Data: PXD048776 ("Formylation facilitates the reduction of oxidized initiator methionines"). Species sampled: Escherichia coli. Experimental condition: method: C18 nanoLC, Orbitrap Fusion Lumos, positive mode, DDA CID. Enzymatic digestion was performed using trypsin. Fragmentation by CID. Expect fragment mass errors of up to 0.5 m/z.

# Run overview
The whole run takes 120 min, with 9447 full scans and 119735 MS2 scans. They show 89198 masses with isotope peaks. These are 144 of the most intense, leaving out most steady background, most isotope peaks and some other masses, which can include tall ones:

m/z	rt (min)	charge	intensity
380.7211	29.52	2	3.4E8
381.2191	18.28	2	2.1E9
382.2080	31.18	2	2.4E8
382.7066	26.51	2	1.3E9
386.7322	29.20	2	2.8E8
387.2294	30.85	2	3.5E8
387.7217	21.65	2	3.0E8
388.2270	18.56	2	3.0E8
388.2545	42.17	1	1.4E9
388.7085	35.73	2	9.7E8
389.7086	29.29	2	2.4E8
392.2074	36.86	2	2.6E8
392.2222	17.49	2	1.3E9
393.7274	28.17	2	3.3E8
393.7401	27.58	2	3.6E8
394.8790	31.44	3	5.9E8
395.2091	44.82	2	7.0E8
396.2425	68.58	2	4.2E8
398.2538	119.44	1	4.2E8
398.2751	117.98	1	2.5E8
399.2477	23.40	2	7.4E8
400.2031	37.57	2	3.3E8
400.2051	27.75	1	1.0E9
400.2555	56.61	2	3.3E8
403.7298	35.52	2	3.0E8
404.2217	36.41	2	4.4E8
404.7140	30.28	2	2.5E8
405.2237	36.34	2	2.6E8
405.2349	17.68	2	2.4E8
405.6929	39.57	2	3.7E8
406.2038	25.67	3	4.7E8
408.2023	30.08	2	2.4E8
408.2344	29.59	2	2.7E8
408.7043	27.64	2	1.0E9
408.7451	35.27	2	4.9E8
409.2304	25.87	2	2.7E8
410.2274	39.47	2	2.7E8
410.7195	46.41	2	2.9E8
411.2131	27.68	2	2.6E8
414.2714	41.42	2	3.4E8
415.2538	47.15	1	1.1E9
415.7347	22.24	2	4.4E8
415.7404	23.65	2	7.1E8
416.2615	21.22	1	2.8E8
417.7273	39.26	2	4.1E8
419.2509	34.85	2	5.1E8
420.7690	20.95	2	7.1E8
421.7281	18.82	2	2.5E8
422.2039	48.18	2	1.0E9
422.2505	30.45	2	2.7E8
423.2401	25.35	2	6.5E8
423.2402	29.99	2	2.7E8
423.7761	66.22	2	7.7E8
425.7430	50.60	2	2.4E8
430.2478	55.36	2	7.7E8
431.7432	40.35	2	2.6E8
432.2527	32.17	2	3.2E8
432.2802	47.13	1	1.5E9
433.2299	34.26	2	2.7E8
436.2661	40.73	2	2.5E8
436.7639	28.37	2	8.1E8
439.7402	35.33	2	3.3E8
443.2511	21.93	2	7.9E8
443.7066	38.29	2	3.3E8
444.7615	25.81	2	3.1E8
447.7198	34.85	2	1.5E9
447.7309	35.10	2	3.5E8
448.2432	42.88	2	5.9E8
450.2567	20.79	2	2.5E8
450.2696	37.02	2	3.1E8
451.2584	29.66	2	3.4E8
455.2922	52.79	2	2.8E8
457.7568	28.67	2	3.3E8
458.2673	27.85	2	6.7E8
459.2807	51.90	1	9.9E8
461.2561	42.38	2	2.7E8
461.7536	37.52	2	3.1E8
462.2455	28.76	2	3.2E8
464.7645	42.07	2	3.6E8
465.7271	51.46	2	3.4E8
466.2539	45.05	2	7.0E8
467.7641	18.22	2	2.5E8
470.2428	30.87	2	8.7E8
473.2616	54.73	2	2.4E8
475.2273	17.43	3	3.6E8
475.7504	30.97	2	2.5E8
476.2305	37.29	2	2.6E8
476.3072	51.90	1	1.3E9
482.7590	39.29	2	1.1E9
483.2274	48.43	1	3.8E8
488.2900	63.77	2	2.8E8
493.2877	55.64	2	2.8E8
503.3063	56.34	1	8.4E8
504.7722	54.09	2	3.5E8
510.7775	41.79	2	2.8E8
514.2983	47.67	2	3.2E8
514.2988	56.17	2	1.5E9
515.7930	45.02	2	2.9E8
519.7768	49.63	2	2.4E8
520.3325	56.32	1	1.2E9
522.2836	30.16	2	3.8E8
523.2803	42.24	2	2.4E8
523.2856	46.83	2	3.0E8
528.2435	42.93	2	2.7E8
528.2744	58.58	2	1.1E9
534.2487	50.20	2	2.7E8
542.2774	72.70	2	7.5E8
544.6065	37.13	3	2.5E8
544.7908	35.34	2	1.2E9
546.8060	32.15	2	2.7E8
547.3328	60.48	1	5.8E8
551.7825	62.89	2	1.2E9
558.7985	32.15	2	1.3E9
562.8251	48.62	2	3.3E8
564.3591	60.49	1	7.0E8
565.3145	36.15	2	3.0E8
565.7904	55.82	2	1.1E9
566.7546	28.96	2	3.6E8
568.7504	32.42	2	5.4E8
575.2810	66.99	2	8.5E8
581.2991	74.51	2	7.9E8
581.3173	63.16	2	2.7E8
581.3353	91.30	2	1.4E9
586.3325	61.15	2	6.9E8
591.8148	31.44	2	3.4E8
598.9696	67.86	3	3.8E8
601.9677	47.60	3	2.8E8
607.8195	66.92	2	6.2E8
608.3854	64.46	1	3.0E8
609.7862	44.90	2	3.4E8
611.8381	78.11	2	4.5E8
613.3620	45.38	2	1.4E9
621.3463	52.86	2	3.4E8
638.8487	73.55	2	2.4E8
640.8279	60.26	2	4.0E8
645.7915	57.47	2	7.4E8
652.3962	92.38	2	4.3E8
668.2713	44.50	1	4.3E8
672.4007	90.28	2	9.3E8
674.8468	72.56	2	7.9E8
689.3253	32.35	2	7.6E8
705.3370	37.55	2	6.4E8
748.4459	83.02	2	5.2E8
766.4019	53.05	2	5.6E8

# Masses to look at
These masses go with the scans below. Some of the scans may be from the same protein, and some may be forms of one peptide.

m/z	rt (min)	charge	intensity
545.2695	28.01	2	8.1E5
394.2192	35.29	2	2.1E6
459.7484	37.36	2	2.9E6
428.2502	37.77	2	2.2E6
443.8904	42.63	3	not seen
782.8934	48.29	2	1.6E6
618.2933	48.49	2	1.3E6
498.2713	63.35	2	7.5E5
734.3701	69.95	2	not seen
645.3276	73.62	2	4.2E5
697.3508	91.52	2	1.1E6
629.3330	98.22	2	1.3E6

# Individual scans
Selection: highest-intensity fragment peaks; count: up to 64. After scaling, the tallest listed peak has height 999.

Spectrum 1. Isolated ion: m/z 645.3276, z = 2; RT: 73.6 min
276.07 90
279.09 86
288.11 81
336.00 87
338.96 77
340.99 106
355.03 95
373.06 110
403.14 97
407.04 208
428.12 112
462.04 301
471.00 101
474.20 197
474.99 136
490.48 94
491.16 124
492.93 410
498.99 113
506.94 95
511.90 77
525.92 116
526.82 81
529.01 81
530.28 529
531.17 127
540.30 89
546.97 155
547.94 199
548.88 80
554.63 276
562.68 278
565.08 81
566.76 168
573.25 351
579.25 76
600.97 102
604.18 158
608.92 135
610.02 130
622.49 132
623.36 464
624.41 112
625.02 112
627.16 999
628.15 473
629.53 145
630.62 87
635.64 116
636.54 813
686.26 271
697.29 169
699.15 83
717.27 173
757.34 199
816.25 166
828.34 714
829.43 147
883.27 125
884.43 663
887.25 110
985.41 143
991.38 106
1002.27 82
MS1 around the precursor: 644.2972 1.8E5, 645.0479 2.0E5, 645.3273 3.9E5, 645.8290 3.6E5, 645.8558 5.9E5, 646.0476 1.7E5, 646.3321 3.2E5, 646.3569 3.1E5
Best match: not identified

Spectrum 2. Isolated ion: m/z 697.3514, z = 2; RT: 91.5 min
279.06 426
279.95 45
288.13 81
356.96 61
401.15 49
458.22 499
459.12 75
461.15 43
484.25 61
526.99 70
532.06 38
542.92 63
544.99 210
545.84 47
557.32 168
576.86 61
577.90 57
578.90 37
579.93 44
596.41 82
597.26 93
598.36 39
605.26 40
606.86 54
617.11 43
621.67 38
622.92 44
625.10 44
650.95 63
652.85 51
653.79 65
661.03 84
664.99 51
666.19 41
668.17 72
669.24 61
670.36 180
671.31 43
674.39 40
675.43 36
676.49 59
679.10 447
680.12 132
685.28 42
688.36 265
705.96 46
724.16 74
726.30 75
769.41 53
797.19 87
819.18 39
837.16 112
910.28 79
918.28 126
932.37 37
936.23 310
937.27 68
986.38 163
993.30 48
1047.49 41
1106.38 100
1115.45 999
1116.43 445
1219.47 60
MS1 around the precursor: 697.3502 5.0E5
Best match: DSGSDM[Dioxidation]VLVGLLR, probability 90%
Protein: Hypoxanthine phosphoribosyltransferase (hpt, P0A9M2)
Fragment assignments:
279.06 426 ?
279.95 45 ?
288.13 81 y(2)
356.96 61 ?
401.15 49 y(3)
458.22 499 y(4)
459.12 75 y(4) iso1
461.15 43 ?
484.25 61 ?
526.99 70 ?
532.06 38 ?
542.92 63 ?
544.99 210 ?
545.84 47 ?
557.32 168 y(5)
576.86 61 ?
577.90 57 ?
578.90 37 ?
579.93 44 ?
596.41 82 y(11)(2+)
597.26 93 ?
598.36 39 ?
605.26 40 ?
606.86 54 ?
617.11 43 ?
621.67 38 ?
622.92 44 ?
625.10 44 b(6)
650.95 63 ?
652.85 51 ?
653.79 65 ?
661.03 84 ?
664.99 51 ?
666.19 41 ?
668.17 72 ?
669.24 61 ?
670.36 180 y(6)
671.31 43 y(6) iso1
674.39 40 ?
675.43 36 ?
676.49 59 ?
679.10 447 ?
680.12 132 ?
685.28 42 ?
688.36 265 p-18(2+)
705.96 46 ?
724.16 74 b(7)
726.30 75 ?
769.41 53 y(7)
797.19 87 ?
819.18 39 b(8)-18
837.16 112 b(8)
910.28 79 ?
918.28 126 b(9)-18
932.37 37 ?
936.23 310 b(9)
937.27 68 b(9) iso1
986.38 163 ?
993.30 48 b(10)
1047.49 41 y(9)
1106.38 100 b(11)
1115.45 999 ?
1116.43 445 ?
1219.47 60 b(12)

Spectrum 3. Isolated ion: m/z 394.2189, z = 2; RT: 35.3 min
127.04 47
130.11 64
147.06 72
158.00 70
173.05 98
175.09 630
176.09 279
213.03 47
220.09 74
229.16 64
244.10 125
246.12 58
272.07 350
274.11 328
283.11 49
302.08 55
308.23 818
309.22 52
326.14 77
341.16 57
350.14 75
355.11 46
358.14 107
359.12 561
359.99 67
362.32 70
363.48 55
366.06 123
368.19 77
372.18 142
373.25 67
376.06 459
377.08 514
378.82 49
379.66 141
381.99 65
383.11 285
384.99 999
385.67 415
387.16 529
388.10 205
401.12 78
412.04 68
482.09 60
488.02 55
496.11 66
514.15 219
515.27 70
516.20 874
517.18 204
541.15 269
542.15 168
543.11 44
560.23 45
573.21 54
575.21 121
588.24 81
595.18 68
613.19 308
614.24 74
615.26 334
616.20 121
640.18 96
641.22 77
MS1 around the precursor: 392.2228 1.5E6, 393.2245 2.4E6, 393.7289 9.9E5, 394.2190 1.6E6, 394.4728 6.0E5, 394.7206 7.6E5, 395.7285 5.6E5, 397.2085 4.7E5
Best match: GDVELVR, probability 99%
Protein: Constitutive ornithine decarboxylase (speC, P21169)
Fragment assignments:
127.04 47 ?
130.11 64 ?
147.06 72 ?
158.00 70 y(1)-17
173.05 98 b(2)
175.09 630 y(1)
176.09 279 ?
213.03 47 ?
220.09 74 ?
229.16 64 ?
244.10 125 a(3)
246.12 58 ?
272.07 350 b(3)
274.11 328 y(2)
283.11 49 ?
302.08 55 ?
308.23 818 y(5)(2+)
309.22 52 ?
326.14 77 ?
341.16 57 ?
350.14 75 ?
355.11 46 ?
358.14 107 ?
359.12 561 ?
359.99 67 ?
362.32 70 ?
363.48 55 ?
366.06 123 ?
368.19 77 ?
372.18 142 ?
373.25 67 ?
376.06 459 ?
377.08 514 ?
378.82 49 ?
379.66 141 ?
381.99 65 ?
383.11 285 b(4)-18
384.99 999 p-18(2+)
385.67 415 ?
387.16 529 y(3)
388.10 205 ?
401.12 78 b(4)
412.04 68 ?
482.09 60 ?
488.02 55 ?
496.11 66 b(5)-18
514.15 219 b(5)
515.27 70 b(5) iso1
516.20 874 y(4)
517.18 204 y(4) iso1
541.15 269 ?
542.15 168 ?
543.11 44 ?
560.23 45 ?
573.21 54 ?
575.21 121 ?
588.24 81 ?
595.18 68 b(6)-18
613.19 308 b(6)
614.24 74 b(6) iso1
615.26 334 y(5)
616.20 121 y(5) iso1
640.18 96 ?
641.22 77 ?

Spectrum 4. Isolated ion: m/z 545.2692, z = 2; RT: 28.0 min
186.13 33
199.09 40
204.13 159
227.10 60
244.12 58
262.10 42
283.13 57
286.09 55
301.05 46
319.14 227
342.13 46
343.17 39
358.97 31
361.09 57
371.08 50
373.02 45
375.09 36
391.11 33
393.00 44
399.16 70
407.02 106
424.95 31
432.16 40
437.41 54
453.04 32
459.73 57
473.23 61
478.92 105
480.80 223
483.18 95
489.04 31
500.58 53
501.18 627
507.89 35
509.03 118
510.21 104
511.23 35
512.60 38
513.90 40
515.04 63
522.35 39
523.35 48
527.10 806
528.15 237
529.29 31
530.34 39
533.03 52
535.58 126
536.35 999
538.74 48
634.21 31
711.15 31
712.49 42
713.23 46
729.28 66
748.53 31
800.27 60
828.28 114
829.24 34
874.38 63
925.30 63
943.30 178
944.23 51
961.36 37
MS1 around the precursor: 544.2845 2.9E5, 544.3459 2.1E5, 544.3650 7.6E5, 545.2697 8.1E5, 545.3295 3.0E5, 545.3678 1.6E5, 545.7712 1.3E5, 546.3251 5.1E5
Best match: EREWQVDK, probability 98%
Protein: SsrA-binding protein (smpB, P0A834)
Fragment assignments:
186.13 33 ?
199.09 40 ?
204.13 159 ?
227.10 60 ?
244.12 58 y(2)-18
262.10 42 y(2)
283.13 57 ?
286.09 55 b(2)
301.05 46 ?
319.14 227 ?
342.13 46 ?
343.17 39 ?
358.97 31 ?
361.09 57 y(3)
371.08 50 ?
373.02 45 ?
375.09 36 ?
391.11 33 ?
393.00 44 ?
399.16 70 ?
407.02 106 ?
424.95 31 ?
432.16 40 ?
437.41 54 ?
453.04 32 ?
459.73 57 ?
473.23 61 ?
478.92 105 ?
480.80 223 y(7)(2+)
483.18 95 ?
489.04 31 y(4)
500.58 53 ?
501.18 627 ?
507.89 35 ?
509.03 118 ?
510.21 104 ?
511.23 35 ?
512.60 38 ?
513.90 40 ?
515.04 63 ?
522.35 39 ?
523.35 48 ?
527.10 806 ?
528.15 237 ?
529.29 31 ?
530.34 39 ?
533.03 52 ?
535.58 126 ?
536.35 999 p-18(2+)
538.74 48 ?
634.21 31 ?
711.15 31 b(5)-18
712.49 42 ?
713.23 46 ?
729.28 66 b(5)
748.53 31 ?
800.27 60 ?
828.28 114 b(6)
829.24 34 b(6) iso1
874.38 63 ?
925.30 63 b(7)-18
943.30 178 b(7)
944.23 51 b(7) iso1
961.36 37 ?

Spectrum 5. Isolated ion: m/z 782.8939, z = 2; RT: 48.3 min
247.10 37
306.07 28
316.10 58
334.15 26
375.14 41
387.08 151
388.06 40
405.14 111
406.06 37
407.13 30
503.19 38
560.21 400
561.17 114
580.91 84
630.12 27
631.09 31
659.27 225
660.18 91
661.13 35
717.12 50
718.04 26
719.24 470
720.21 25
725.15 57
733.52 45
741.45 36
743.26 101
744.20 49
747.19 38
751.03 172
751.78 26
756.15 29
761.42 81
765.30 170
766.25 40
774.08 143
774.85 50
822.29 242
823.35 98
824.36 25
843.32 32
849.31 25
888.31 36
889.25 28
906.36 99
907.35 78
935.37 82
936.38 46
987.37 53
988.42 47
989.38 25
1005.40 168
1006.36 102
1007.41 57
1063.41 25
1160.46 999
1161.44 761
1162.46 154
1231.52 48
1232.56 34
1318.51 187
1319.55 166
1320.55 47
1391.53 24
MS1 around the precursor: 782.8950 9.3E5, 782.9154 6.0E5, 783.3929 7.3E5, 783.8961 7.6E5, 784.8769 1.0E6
Best match: VM[Oxidation]SAPQLYVGQEAR, probability 99%
Protein: Uncharacterized lipoprotein YeaY (yeaY, P0AA91)
Fragment assignments:
247.10 37 b(2)
306.07 28 a(3)
316.10 58 b(3)-18
334.15 26 b(3)
375.14 41 y(3)
387.08 151 b(4)-18
388.06 40 ?
405.14 111 b(4)
406.06 37 b(4) iso1
407.13 30 ?
503.19 38 y(4)
560.21 400 y(5)
561.17 114 y(5) iso1
580.91 84 y(10)(2+)
630.12 27 b(6)
631.09 31 ?
659.27 225 y(6)
660.18 91 y(6) iso1
661.13 35 ?
717.12 50 ?
718.04 26 ?
719.24 470 ?
720.21 25 ?
725.15 57 ?
733.52 45 ?
741.45 36 ?
743.26 101 b(7)
744.20 49 b(7) iso1
747.19 38 ?
751.03 172 ?
751.78 26 ?
756.15 29 ?
761.42 81 ?
765.30 170 ?
766.25 40 ?
774.08 143 p-18(2+)
774.85 50 ?
822.29 242 y(7)
823.35 98 y(7) iso1
824.36 25 ?
843.32 32 ?
849.31 25 ?
888.31 36 b(8)-18
889.25 28 ?
906.36 99 b(8)
907.35 78 ?
935.37 82 y(8)
936.38 46 y(8) iso1
987.37 53 b(9)-18
988.42 47 ?
989.38 25 ?
1005.40 168 b(9)
1006.36 102 b(9) iso1
1007.41 57 ?
1063.41 25 y(9)
1160.46 999 y(10)
1161.44 761 y(10) iso1
1162.46 154 ?
1231.52 48 y(11)
1232.56 34 y(11) iso1
1318.51 187 y(12)
1319.55 166 b(12)
1320.55 47 b(12) iso1
1391.53 24 ?

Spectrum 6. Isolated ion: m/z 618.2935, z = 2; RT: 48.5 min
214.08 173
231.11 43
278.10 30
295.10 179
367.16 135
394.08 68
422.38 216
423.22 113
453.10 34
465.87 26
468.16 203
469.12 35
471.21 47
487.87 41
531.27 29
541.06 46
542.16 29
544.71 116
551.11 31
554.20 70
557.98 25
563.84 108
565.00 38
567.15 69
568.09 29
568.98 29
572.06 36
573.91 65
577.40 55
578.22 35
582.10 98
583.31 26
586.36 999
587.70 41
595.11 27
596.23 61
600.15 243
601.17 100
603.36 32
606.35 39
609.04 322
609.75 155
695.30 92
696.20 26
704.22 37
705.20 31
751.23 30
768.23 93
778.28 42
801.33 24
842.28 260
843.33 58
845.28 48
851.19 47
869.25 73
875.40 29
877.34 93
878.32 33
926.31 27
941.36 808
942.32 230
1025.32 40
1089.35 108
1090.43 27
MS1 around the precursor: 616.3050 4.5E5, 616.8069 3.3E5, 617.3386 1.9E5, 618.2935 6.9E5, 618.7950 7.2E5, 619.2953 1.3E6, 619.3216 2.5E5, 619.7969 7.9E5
Best match: FM[Oxidation]VM[Oxidation]QVTGYK, probability 99%
Protein: Uncharacterized lipoprotein YeaY (yeaY, P0AA91)
Fragment assignments:
214.08 173 ?
231.11 43 ?
278.10 30 ?
295.10 179 b(2)
367.16 135 y(3)
394.08 68 b(3)
422.38 216 ?
423.22 113 ?
453.10 34 ?
465.87 26 ?
468.16 203 y(4)
469.12 35 y(4) iso1
471.21 47 y(8)(2+)
487.87 41 ?
531.27 29 ?
541.06 46 b(4)
542.16 29 ?
544.71 116 y(9)(2+)
551.11 31 ?
554.20 70 ?
557.98 25 ?
563.84 108 ?
565.00 38 ?
567.15 69 y(5)
568.09 29 y(5) iso1
568.98 29 ?
572.06 36 ?
573.91 65 ?
577.40 55 ?
578.22 35 ?
582.10 98 ?
583.31 26 ?
586.36 999 ?
587.70 41 ?
595.11 27 ?
596.23 61 ?
600.15 243 ?
601.17 100 ?
603.36 32 ?
606.35 39 ?
609.04 322 p-18(2+)
609.75 155 ?
695.30 92 y(6)
696.20 26 y(6) iso1
704.22 37 ?
705.20 31 ?
751.23 30 b(6)-17
768.23 93 b(6)
778.28 42 ?
801.33 24 ?
842.28 260 y(7)
843.33 58 y(7) iso1
845.28 48 ?
851.19 47 b(7)-18
869.25 73 b(7)
875.40 29 ?
877.34 93 ?
878.32 33 ?
926.31 27 b(8)
941.36 808 y(8)
942.32 230 y(8) iso1
1025.32 40 ?
1089.35 108 b(9)
1090.43 27 b(9) iso1

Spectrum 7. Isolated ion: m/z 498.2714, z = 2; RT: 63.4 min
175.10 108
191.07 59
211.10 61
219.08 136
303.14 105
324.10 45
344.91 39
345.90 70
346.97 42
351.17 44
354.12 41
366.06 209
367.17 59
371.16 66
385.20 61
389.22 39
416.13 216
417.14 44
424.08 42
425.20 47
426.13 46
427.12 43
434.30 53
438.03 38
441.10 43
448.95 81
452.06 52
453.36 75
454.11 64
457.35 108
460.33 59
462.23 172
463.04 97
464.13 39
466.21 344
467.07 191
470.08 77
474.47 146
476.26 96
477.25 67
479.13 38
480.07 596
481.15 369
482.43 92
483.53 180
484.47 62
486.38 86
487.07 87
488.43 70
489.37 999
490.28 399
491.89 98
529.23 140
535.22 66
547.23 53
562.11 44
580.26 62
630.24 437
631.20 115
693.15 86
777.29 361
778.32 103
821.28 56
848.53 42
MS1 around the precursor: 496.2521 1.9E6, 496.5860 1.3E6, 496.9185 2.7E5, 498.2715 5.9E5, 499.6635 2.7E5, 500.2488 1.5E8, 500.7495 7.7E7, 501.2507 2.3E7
Best match: M[Oxidation]AFTLLQR, probability 99%
Protein: Recombination protein RecR (recR, P0A7H8)
Fragment assignments:
175.10 108 y(1)
191.07 59 a(2)
211.10 61 ?
219.08 136 b(2)
303.14 105 y(2)
324.10 45 ?
344.91 39 ?
345.90 70 ?
346.97 42 ?
351.17 44 ?
354.12 41 ?
366.06 209 b(3)
367.17 59 b(3) iso1
371.16 66 ?
385.20 61 ?
389.22 39 y(6)(2+)
416.13 216 y(3)
417.14 44 y(3) iso1
424.08 42 ?
425.20 47 ?
426.13 46 ?
427.12 43 ?
434.30 53 ?
438.03 38 ?
441.10 43 ?
448.95 81 ?
452.06 52 ?
453.36 75 ?
454.11 64 ?
457.35 108 ?
460.33 59 ?
462.23 172 ?
463.04 97 ?
464.13 39 ?
466.21 344 ?
467.07 191 ?
470.08 77 ?
474.47 146 ?
476.26 96 ?
477.25 67 ?
479.13 38 ?
480.07 596 ?
481.15 369 ?
482.43 92 ?
483.53 180 ?
484.47 62 ?
486.38 86 ?
487.07 87 ?
488.43 70 ?
489.37 999 p-18(2+)
490.28 399 ?
491.89 98 ?
529.23 140 y(4)
535.22 66 ?
547.23 53 ?
562.11 44 b(5)-18
580.26 62 b(5)
630.24 437 y(5)
631.20 115 y(5) iso1
693.15 86 b(6)
777.29 361 y(6)
778.32 103 y(6) iso1
821.28 56 b(7)
848.53 42 y(7)

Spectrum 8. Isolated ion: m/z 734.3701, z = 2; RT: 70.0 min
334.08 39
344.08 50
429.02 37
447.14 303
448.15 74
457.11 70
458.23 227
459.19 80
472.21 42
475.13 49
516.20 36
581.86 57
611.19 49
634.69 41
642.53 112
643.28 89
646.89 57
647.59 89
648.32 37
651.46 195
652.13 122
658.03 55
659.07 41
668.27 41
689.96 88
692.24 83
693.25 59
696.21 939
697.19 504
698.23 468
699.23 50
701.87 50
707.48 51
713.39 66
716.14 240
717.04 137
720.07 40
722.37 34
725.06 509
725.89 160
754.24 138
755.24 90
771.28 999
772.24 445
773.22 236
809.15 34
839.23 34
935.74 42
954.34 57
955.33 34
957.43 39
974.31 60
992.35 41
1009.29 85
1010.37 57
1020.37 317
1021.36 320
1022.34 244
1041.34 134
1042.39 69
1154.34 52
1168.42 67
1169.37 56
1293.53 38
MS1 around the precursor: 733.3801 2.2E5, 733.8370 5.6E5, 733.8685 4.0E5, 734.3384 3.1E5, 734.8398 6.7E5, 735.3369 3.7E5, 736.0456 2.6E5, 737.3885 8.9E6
Best match: QALLSDFSM[Oxidation]PSVR at M+1, probability 75%
Protein: Inner membrane protein YejM (yejM, P0AD29), if the peptide is right
Fragment assignments:
334.08 39 ?
344.08 50 y(3)-17
429.02 37 ?
447.14 303 ?
448.15 74 ?
457.11 70 ?
458.23 227 y(4)
459.19 80 y(4) iso1
472.21 42 ?
475.13 49 ?
516.20 36 ?
581.86 57 ?
611.19 49 b(6)-17
634.69 41 ?
642.53 112 ?
643.28 89 ?
646.89 57 ?
647.59 89 ?
648.32 37 ?
651.46 195 ?
652.13 122 ?
658.03 55 ?
659.07 41 ?
668.27 41 ?
689.96 88 ?
692.24 83 y(6)
693.25 59 ?
696.21 939 ?
697.19 504 ?
698.23 468 ?
699.23 50 ?
701.87 50 ?
707.48 51 ?
713.39 66 ?
716.14 240 ?
717.04 137 ?
720.07 40 ?
722.37 34 ?
725.06 509 p-18(2+)
725.89 160 ?
754.24 138 ?
755.24 90 ?
771.28 999 ?
772.24 445 ?
773.22 236 ?
809.15 34 ?
839.23 34 y(7)
935.74 42 ?
954.34 57 y(8)
955.33 34 y(8) iso1
957.43 39 ?
974.31 60 ?
992.35 41 b(9)-17
1009.29 85 b(9)
1010.37 57 b(9) iso1
1020.37 317 ?
1021.36 320 ?
1022.34 244 ?
1041.34 134 y(9)
1042.39 69 y(9) iso1
1154.34 52 y(10)
1168.42 67 ?
1169.37 56 ?
1293.53 38 ?

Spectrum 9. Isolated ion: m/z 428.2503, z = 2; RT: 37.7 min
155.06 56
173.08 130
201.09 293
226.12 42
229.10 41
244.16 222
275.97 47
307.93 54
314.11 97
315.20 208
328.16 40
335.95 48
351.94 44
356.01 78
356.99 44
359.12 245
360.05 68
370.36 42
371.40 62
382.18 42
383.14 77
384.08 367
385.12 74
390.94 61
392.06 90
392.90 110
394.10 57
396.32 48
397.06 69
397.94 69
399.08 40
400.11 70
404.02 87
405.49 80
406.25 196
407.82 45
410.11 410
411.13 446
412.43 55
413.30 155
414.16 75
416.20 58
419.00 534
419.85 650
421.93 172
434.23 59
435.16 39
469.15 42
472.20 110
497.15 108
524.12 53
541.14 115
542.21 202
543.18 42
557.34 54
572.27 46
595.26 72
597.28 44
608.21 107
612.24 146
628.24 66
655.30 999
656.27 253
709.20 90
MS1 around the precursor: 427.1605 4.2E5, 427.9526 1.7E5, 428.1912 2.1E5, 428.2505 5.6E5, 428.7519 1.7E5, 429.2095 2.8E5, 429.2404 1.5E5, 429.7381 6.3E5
Best match: AELNIAPK, probability 99%
Protein: Uncharacterized protein YjhP (yjhP, P39367)
Fragment assignments:
155.06 56 ?
173.08 130 a(2)
201.09 293 b(2)
226.12 42 y(2)-18
229.10 41 ?
244.16 222 y(2)
275.97 47 ?
307.93 54 ?
314.11 97 b(3)
315.20 208 y(3)
328.16 40 ?
335.95 48 ?
351.94 44 ?
356.01 78 ?
356.99 44 ?
359.12 245 ?
360.05 68 ?
370.36 42 ?
371.40 62 ?
382.18 42 ?
383.14 77 ?
384.08 367 ?
385.12 74 ?
390.94 61 ?
392.06 90 ?
392.90 110 y(7)(2+)
394.10 57 ?
396.32 48 ?
397.06 69 ?
397.94 69 ?
399.08 40 ?
400.11 70 ?
404.02 87 ?
405.49 80 ?
406.25 196 ?
407.82 45 ?
410.11 410 b(4)-18
411.13 446 b(4)-17 or y(4)-17
412.43 55 ?
413.30 155 ?
414.16 75 ?
416.20 58 ?
419.00 534 p-18(2+)
419.85 650 ?
421.93 172 ?
434.23 59 ?
435.16 39 ?
469.15 42 ?
472.20 110 ?
497.15 108 ?
524.12 53 ?
541.14 115 b(5)
542.21 202 y(5)
543.18 42 y(5) iso1
557.34 54 ?
572.27 46 ?
595.26 72 b(6)-17
597.28 44 ?
608.21 107 ?
612.24 146 b(6)
628.24 66 ?
655.30 999 y(6)
656.27 253 y(6) iso1
709.20 90 b(7)

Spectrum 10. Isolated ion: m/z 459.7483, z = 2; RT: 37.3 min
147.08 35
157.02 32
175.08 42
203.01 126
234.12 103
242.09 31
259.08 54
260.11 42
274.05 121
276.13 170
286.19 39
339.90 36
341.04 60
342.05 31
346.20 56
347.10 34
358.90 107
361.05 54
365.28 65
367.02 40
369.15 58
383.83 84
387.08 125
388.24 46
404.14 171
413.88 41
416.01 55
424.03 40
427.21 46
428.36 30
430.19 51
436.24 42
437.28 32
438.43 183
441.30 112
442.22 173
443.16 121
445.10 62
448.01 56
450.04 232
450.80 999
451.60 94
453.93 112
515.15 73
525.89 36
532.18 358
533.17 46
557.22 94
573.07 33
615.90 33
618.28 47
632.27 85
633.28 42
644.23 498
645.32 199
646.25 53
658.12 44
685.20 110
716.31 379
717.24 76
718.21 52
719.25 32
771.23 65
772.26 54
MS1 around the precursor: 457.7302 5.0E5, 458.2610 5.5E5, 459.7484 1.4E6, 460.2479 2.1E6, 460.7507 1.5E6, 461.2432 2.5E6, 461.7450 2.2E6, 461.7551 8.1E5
Best match: SDALQGLSK, probability 99%
Protein: PF03932 family protein CutC (cutC, Q8XCH4)
Fragment assignments:
147.08 35 y(1)
157.02 32 ?
175.08 42 a(2)
203.01 126 b(2)
234.12 103 y(2)
242.09 31 ?
259.08 54 ?
260.11 42 ?
274.05 121 b(3)
276.13 170 ?
286.19 39 ?
339.90 36 ?
341.04 60 ?
342.05 31 ?
346.20 56 ?
347.10 34 y(3)
358.90 107 y(7)(2+)
361.05 54 ?
365.28 65 ?
367.02 40 ?
369.15 58 b(4)-18
383.83 84 ?
387.08 125 b(4)
388.24 46 b(4) iso1
404.14 171 y(4)
413.88 41 ?
416.01 55 ?
424.03 40 ?
427.21 46 ?
428.36 30 ?
430.19 51 ?
436.24 42 ?
437.28 32 ?
438.43 183 ?
441.30 112 ?
442.22 173 ?
443.16 121 ?
445.10 62 ?
448.01 56 ?
450.04 232 ?
450.80 999 p-18(2+)
451.60 94 ?
453.93 112 ?
515.15 73 ?
525.89 36 ?
532.18 358 y(5)
533.17 46 y(5) iso1
557.22 94 ?
573.07 33 ?
615.90 33 ?
618.28 47 ?
632.27 85 ?
633.28 42 ?
644.23 498 ?
645.32 199 y(6)
646.25 53 y(6) iso1
658.12 44 ?
685.20 110 b(7)
716.31 379 y(7)
717.24 76 y(7) iso1
718.21 52 ?
719.25 32 ?
771.23 65 ?
772.26 54 ?

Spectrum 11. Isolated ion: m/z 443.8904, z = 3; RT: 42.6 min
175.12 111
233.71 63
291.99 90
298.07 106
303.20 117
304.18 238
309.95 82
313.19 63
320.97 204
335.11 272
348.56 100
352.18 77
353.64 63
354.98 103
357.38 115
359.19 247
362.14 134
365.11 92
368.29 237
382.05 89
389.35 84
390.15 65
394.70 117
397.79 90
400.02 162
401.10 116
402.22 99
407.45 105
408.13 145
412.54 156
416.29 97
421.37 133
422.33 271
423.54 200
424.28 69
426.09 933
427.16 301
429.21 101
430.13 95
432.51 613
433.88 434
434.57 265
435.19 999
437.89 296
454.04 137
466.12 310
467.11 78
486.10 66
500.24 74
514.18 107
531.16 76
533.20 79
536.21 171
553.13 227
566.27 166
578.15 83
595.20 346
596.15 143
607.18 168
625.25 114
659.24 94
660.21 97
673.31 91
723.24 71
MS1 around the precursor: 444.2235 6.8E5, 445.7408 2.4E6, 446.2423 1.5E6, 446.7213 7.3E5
Best match: HGLLDAQEYQR, probability 99%
Protein: Inner membrane protein YejM (yejM, P0AD29)
Fragment assignments:
175.12 111 y(1)
233.71 63 y(3)(2+)
291.99 90 ?
298.07 106 ?
303.20 117 y(2)
304.18 238 b(6)(2+)
309.95 82 ?
313.19 63 ?
320.97 204 ?
335.11 272 ?
348.56 100 ?
352.18 77 ?
353.64 63 ?
354.98 103 ?
357.38 115 ?
359.19 247 ?
362.14 134 y(5)(2+)
365.11 92 ?
368.29 237 b(7)(2+)
382.05 89 ?
389.35 84 ?
390.15 65 ?
394.70 117 ?
397.79 90 y(6)(2+)
400.02 162 ?
401.10 116 ?
402.22 99 ?
407.45 105 ?
408.13 145 ?
412.54 156 ?
416.29 97 ?
421.37 133 ?
422.33 271 ?
423.54 200 ?
424.28 69 ?
426.09 933 ?
427.16 301 ?
429.21 101 ?
430.13 95 ?
432.51 613 b(8)(2+)
433.88 434 ?
434.57 265 ?
435.19 999 ?
437.89 296 ?
454.04 137 ?
466.12 310 y(3)
467.11 78 y(3) iso1
486.10 66 ?
500.24 74 ?
514.18 107 b(9)(2+)
531.16 76 ?
533.20 79 ?
536.21 171 b(5)
553.13 227 ?
566.27 166 ?
578.15 83 b(10)(2+) or y(4)-17
595.20 346 y(4)
596.15 143 y(4) iso1
607.18 168 b(6)
625.25 114 ?
659.24 94 ?
660.21 97 ?
673.31 91 ?
723.24 71 y(5)

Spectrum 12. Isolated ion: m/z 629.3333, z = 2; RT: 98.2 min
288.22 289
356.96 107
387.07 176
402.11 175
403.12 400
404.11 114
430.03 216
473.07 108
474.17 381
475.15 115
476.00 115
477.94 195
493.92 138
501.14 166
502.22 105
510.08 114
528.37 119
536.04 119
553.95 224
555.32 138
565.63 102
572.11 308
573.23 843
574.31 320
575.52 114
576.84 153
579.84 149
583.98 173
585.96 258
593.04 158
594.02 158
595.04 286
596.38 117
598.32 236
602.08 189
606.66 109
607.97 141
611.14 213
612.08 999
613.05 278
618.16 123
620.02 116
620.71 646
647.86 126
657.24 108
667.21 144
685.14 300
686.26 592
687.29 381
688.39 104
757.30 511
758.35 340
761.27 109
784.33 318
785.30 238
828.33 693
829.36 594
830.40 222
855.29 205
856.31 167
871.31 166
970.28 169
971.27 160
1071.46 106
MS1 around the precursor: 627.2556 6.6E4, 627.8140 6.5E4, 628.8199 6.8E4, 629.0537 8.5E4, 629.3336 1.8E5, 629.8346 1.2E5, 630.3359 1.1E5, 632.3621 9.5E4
Best match: GEGWAAIVADLR, probability 99%
Protein: Ancillary SecYEG translocon subunit (yfgM, P76576)
Fragment assignments:
288.22 289 y(2)
356.96 107 ?
387.07 176 ?
402.11 175 a(4)
403.12 400 y(3)
404.11 114 y(3) iso1
430.03 216 b(4)
473.07 108 a(5)
474.17 381 y(4)
475.15 115 y(4) iso1
476.00 115 ?
477.94 195 ?
493.92 138 ?
501.14 166 b(5)
502.22 105 ?
510.08 114 ?
528.37 119 ?
536.04 119 ?
553.95 224 ?
555.32 138 ?
565.63 102 ?
572.11 308 b(6)
573.23 843 y(5)
574.31 320 y(5) iso1
575.52 114 ?
576.84 153 ?
579.84 149 ?
583.98 173 ?
585.96 258 ?
593.04 158 ?
594.02 158 ?
595.04 286 ?
596.38 117 ?
598.32 236 ?
602.08 189 ?
606.66 109 ?
607.97 141 ?
611.14 213 ?
612.08 999 ?
613.05 278 ?
618.16 123 ?
620.02 116 ?
620.71 646 ?
647.86 126 ?
657.24 108 a(7)
667.21 144 b(7)-18
685.14 300 b(7)
686.26 592 y(6)
687.29 381 ?
688.39 104 ?
757.30 511 y(7)
758.35 340 ?
761.27 109 ?
784.33 318 b(8)
785.30 238 ?
828.33 693 y(8)
829.36 594 ?
830.40 222 ?
855.29 205 b(9)
856.31 167 ?
871.31 166 ?
970.28 169 b(10)
971.27 160 ?
1071.46 106 y(10)

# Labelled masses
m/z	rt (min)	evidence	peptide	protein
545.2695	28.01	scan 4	EREWQVDK	smpB
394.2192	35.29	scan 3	GDVELVR	speC
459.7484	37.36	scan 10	SDALQGLSK	cutC
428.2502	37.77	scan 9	AELNIAPK	yjhP
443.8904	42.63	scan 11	HGLLDAQEYQR	yejM
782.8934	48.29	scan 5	VM[Oxidation]SAPQLYVGQEAR	yeaY
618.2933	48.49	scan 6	FM[Oxidation]VM[Oxidation]QVTGYK	yeaY
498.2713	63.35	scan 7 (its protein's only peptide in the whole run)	M[Oxidation]AFTLLQR	recR (rests on one peptide)
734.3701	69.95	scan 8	QALLSDFSM[Oxidation]PSVR at M+1 (uncertain)	yejM, if the peptide is right
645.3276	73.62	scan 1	not assigned	-
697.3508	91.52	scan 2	DSGSDM[Dioxidation]VLVGLLR	hpt
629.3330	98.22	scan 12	GEGWAAIVADLR	yfgM

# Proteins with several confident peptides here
- Scans 5 and 6: 2 peptides of Uncharacterized lipoprotein YeaY (yeaY, P0AA91). These scans cover residues 44-57 and 136-145 of its 193 residues.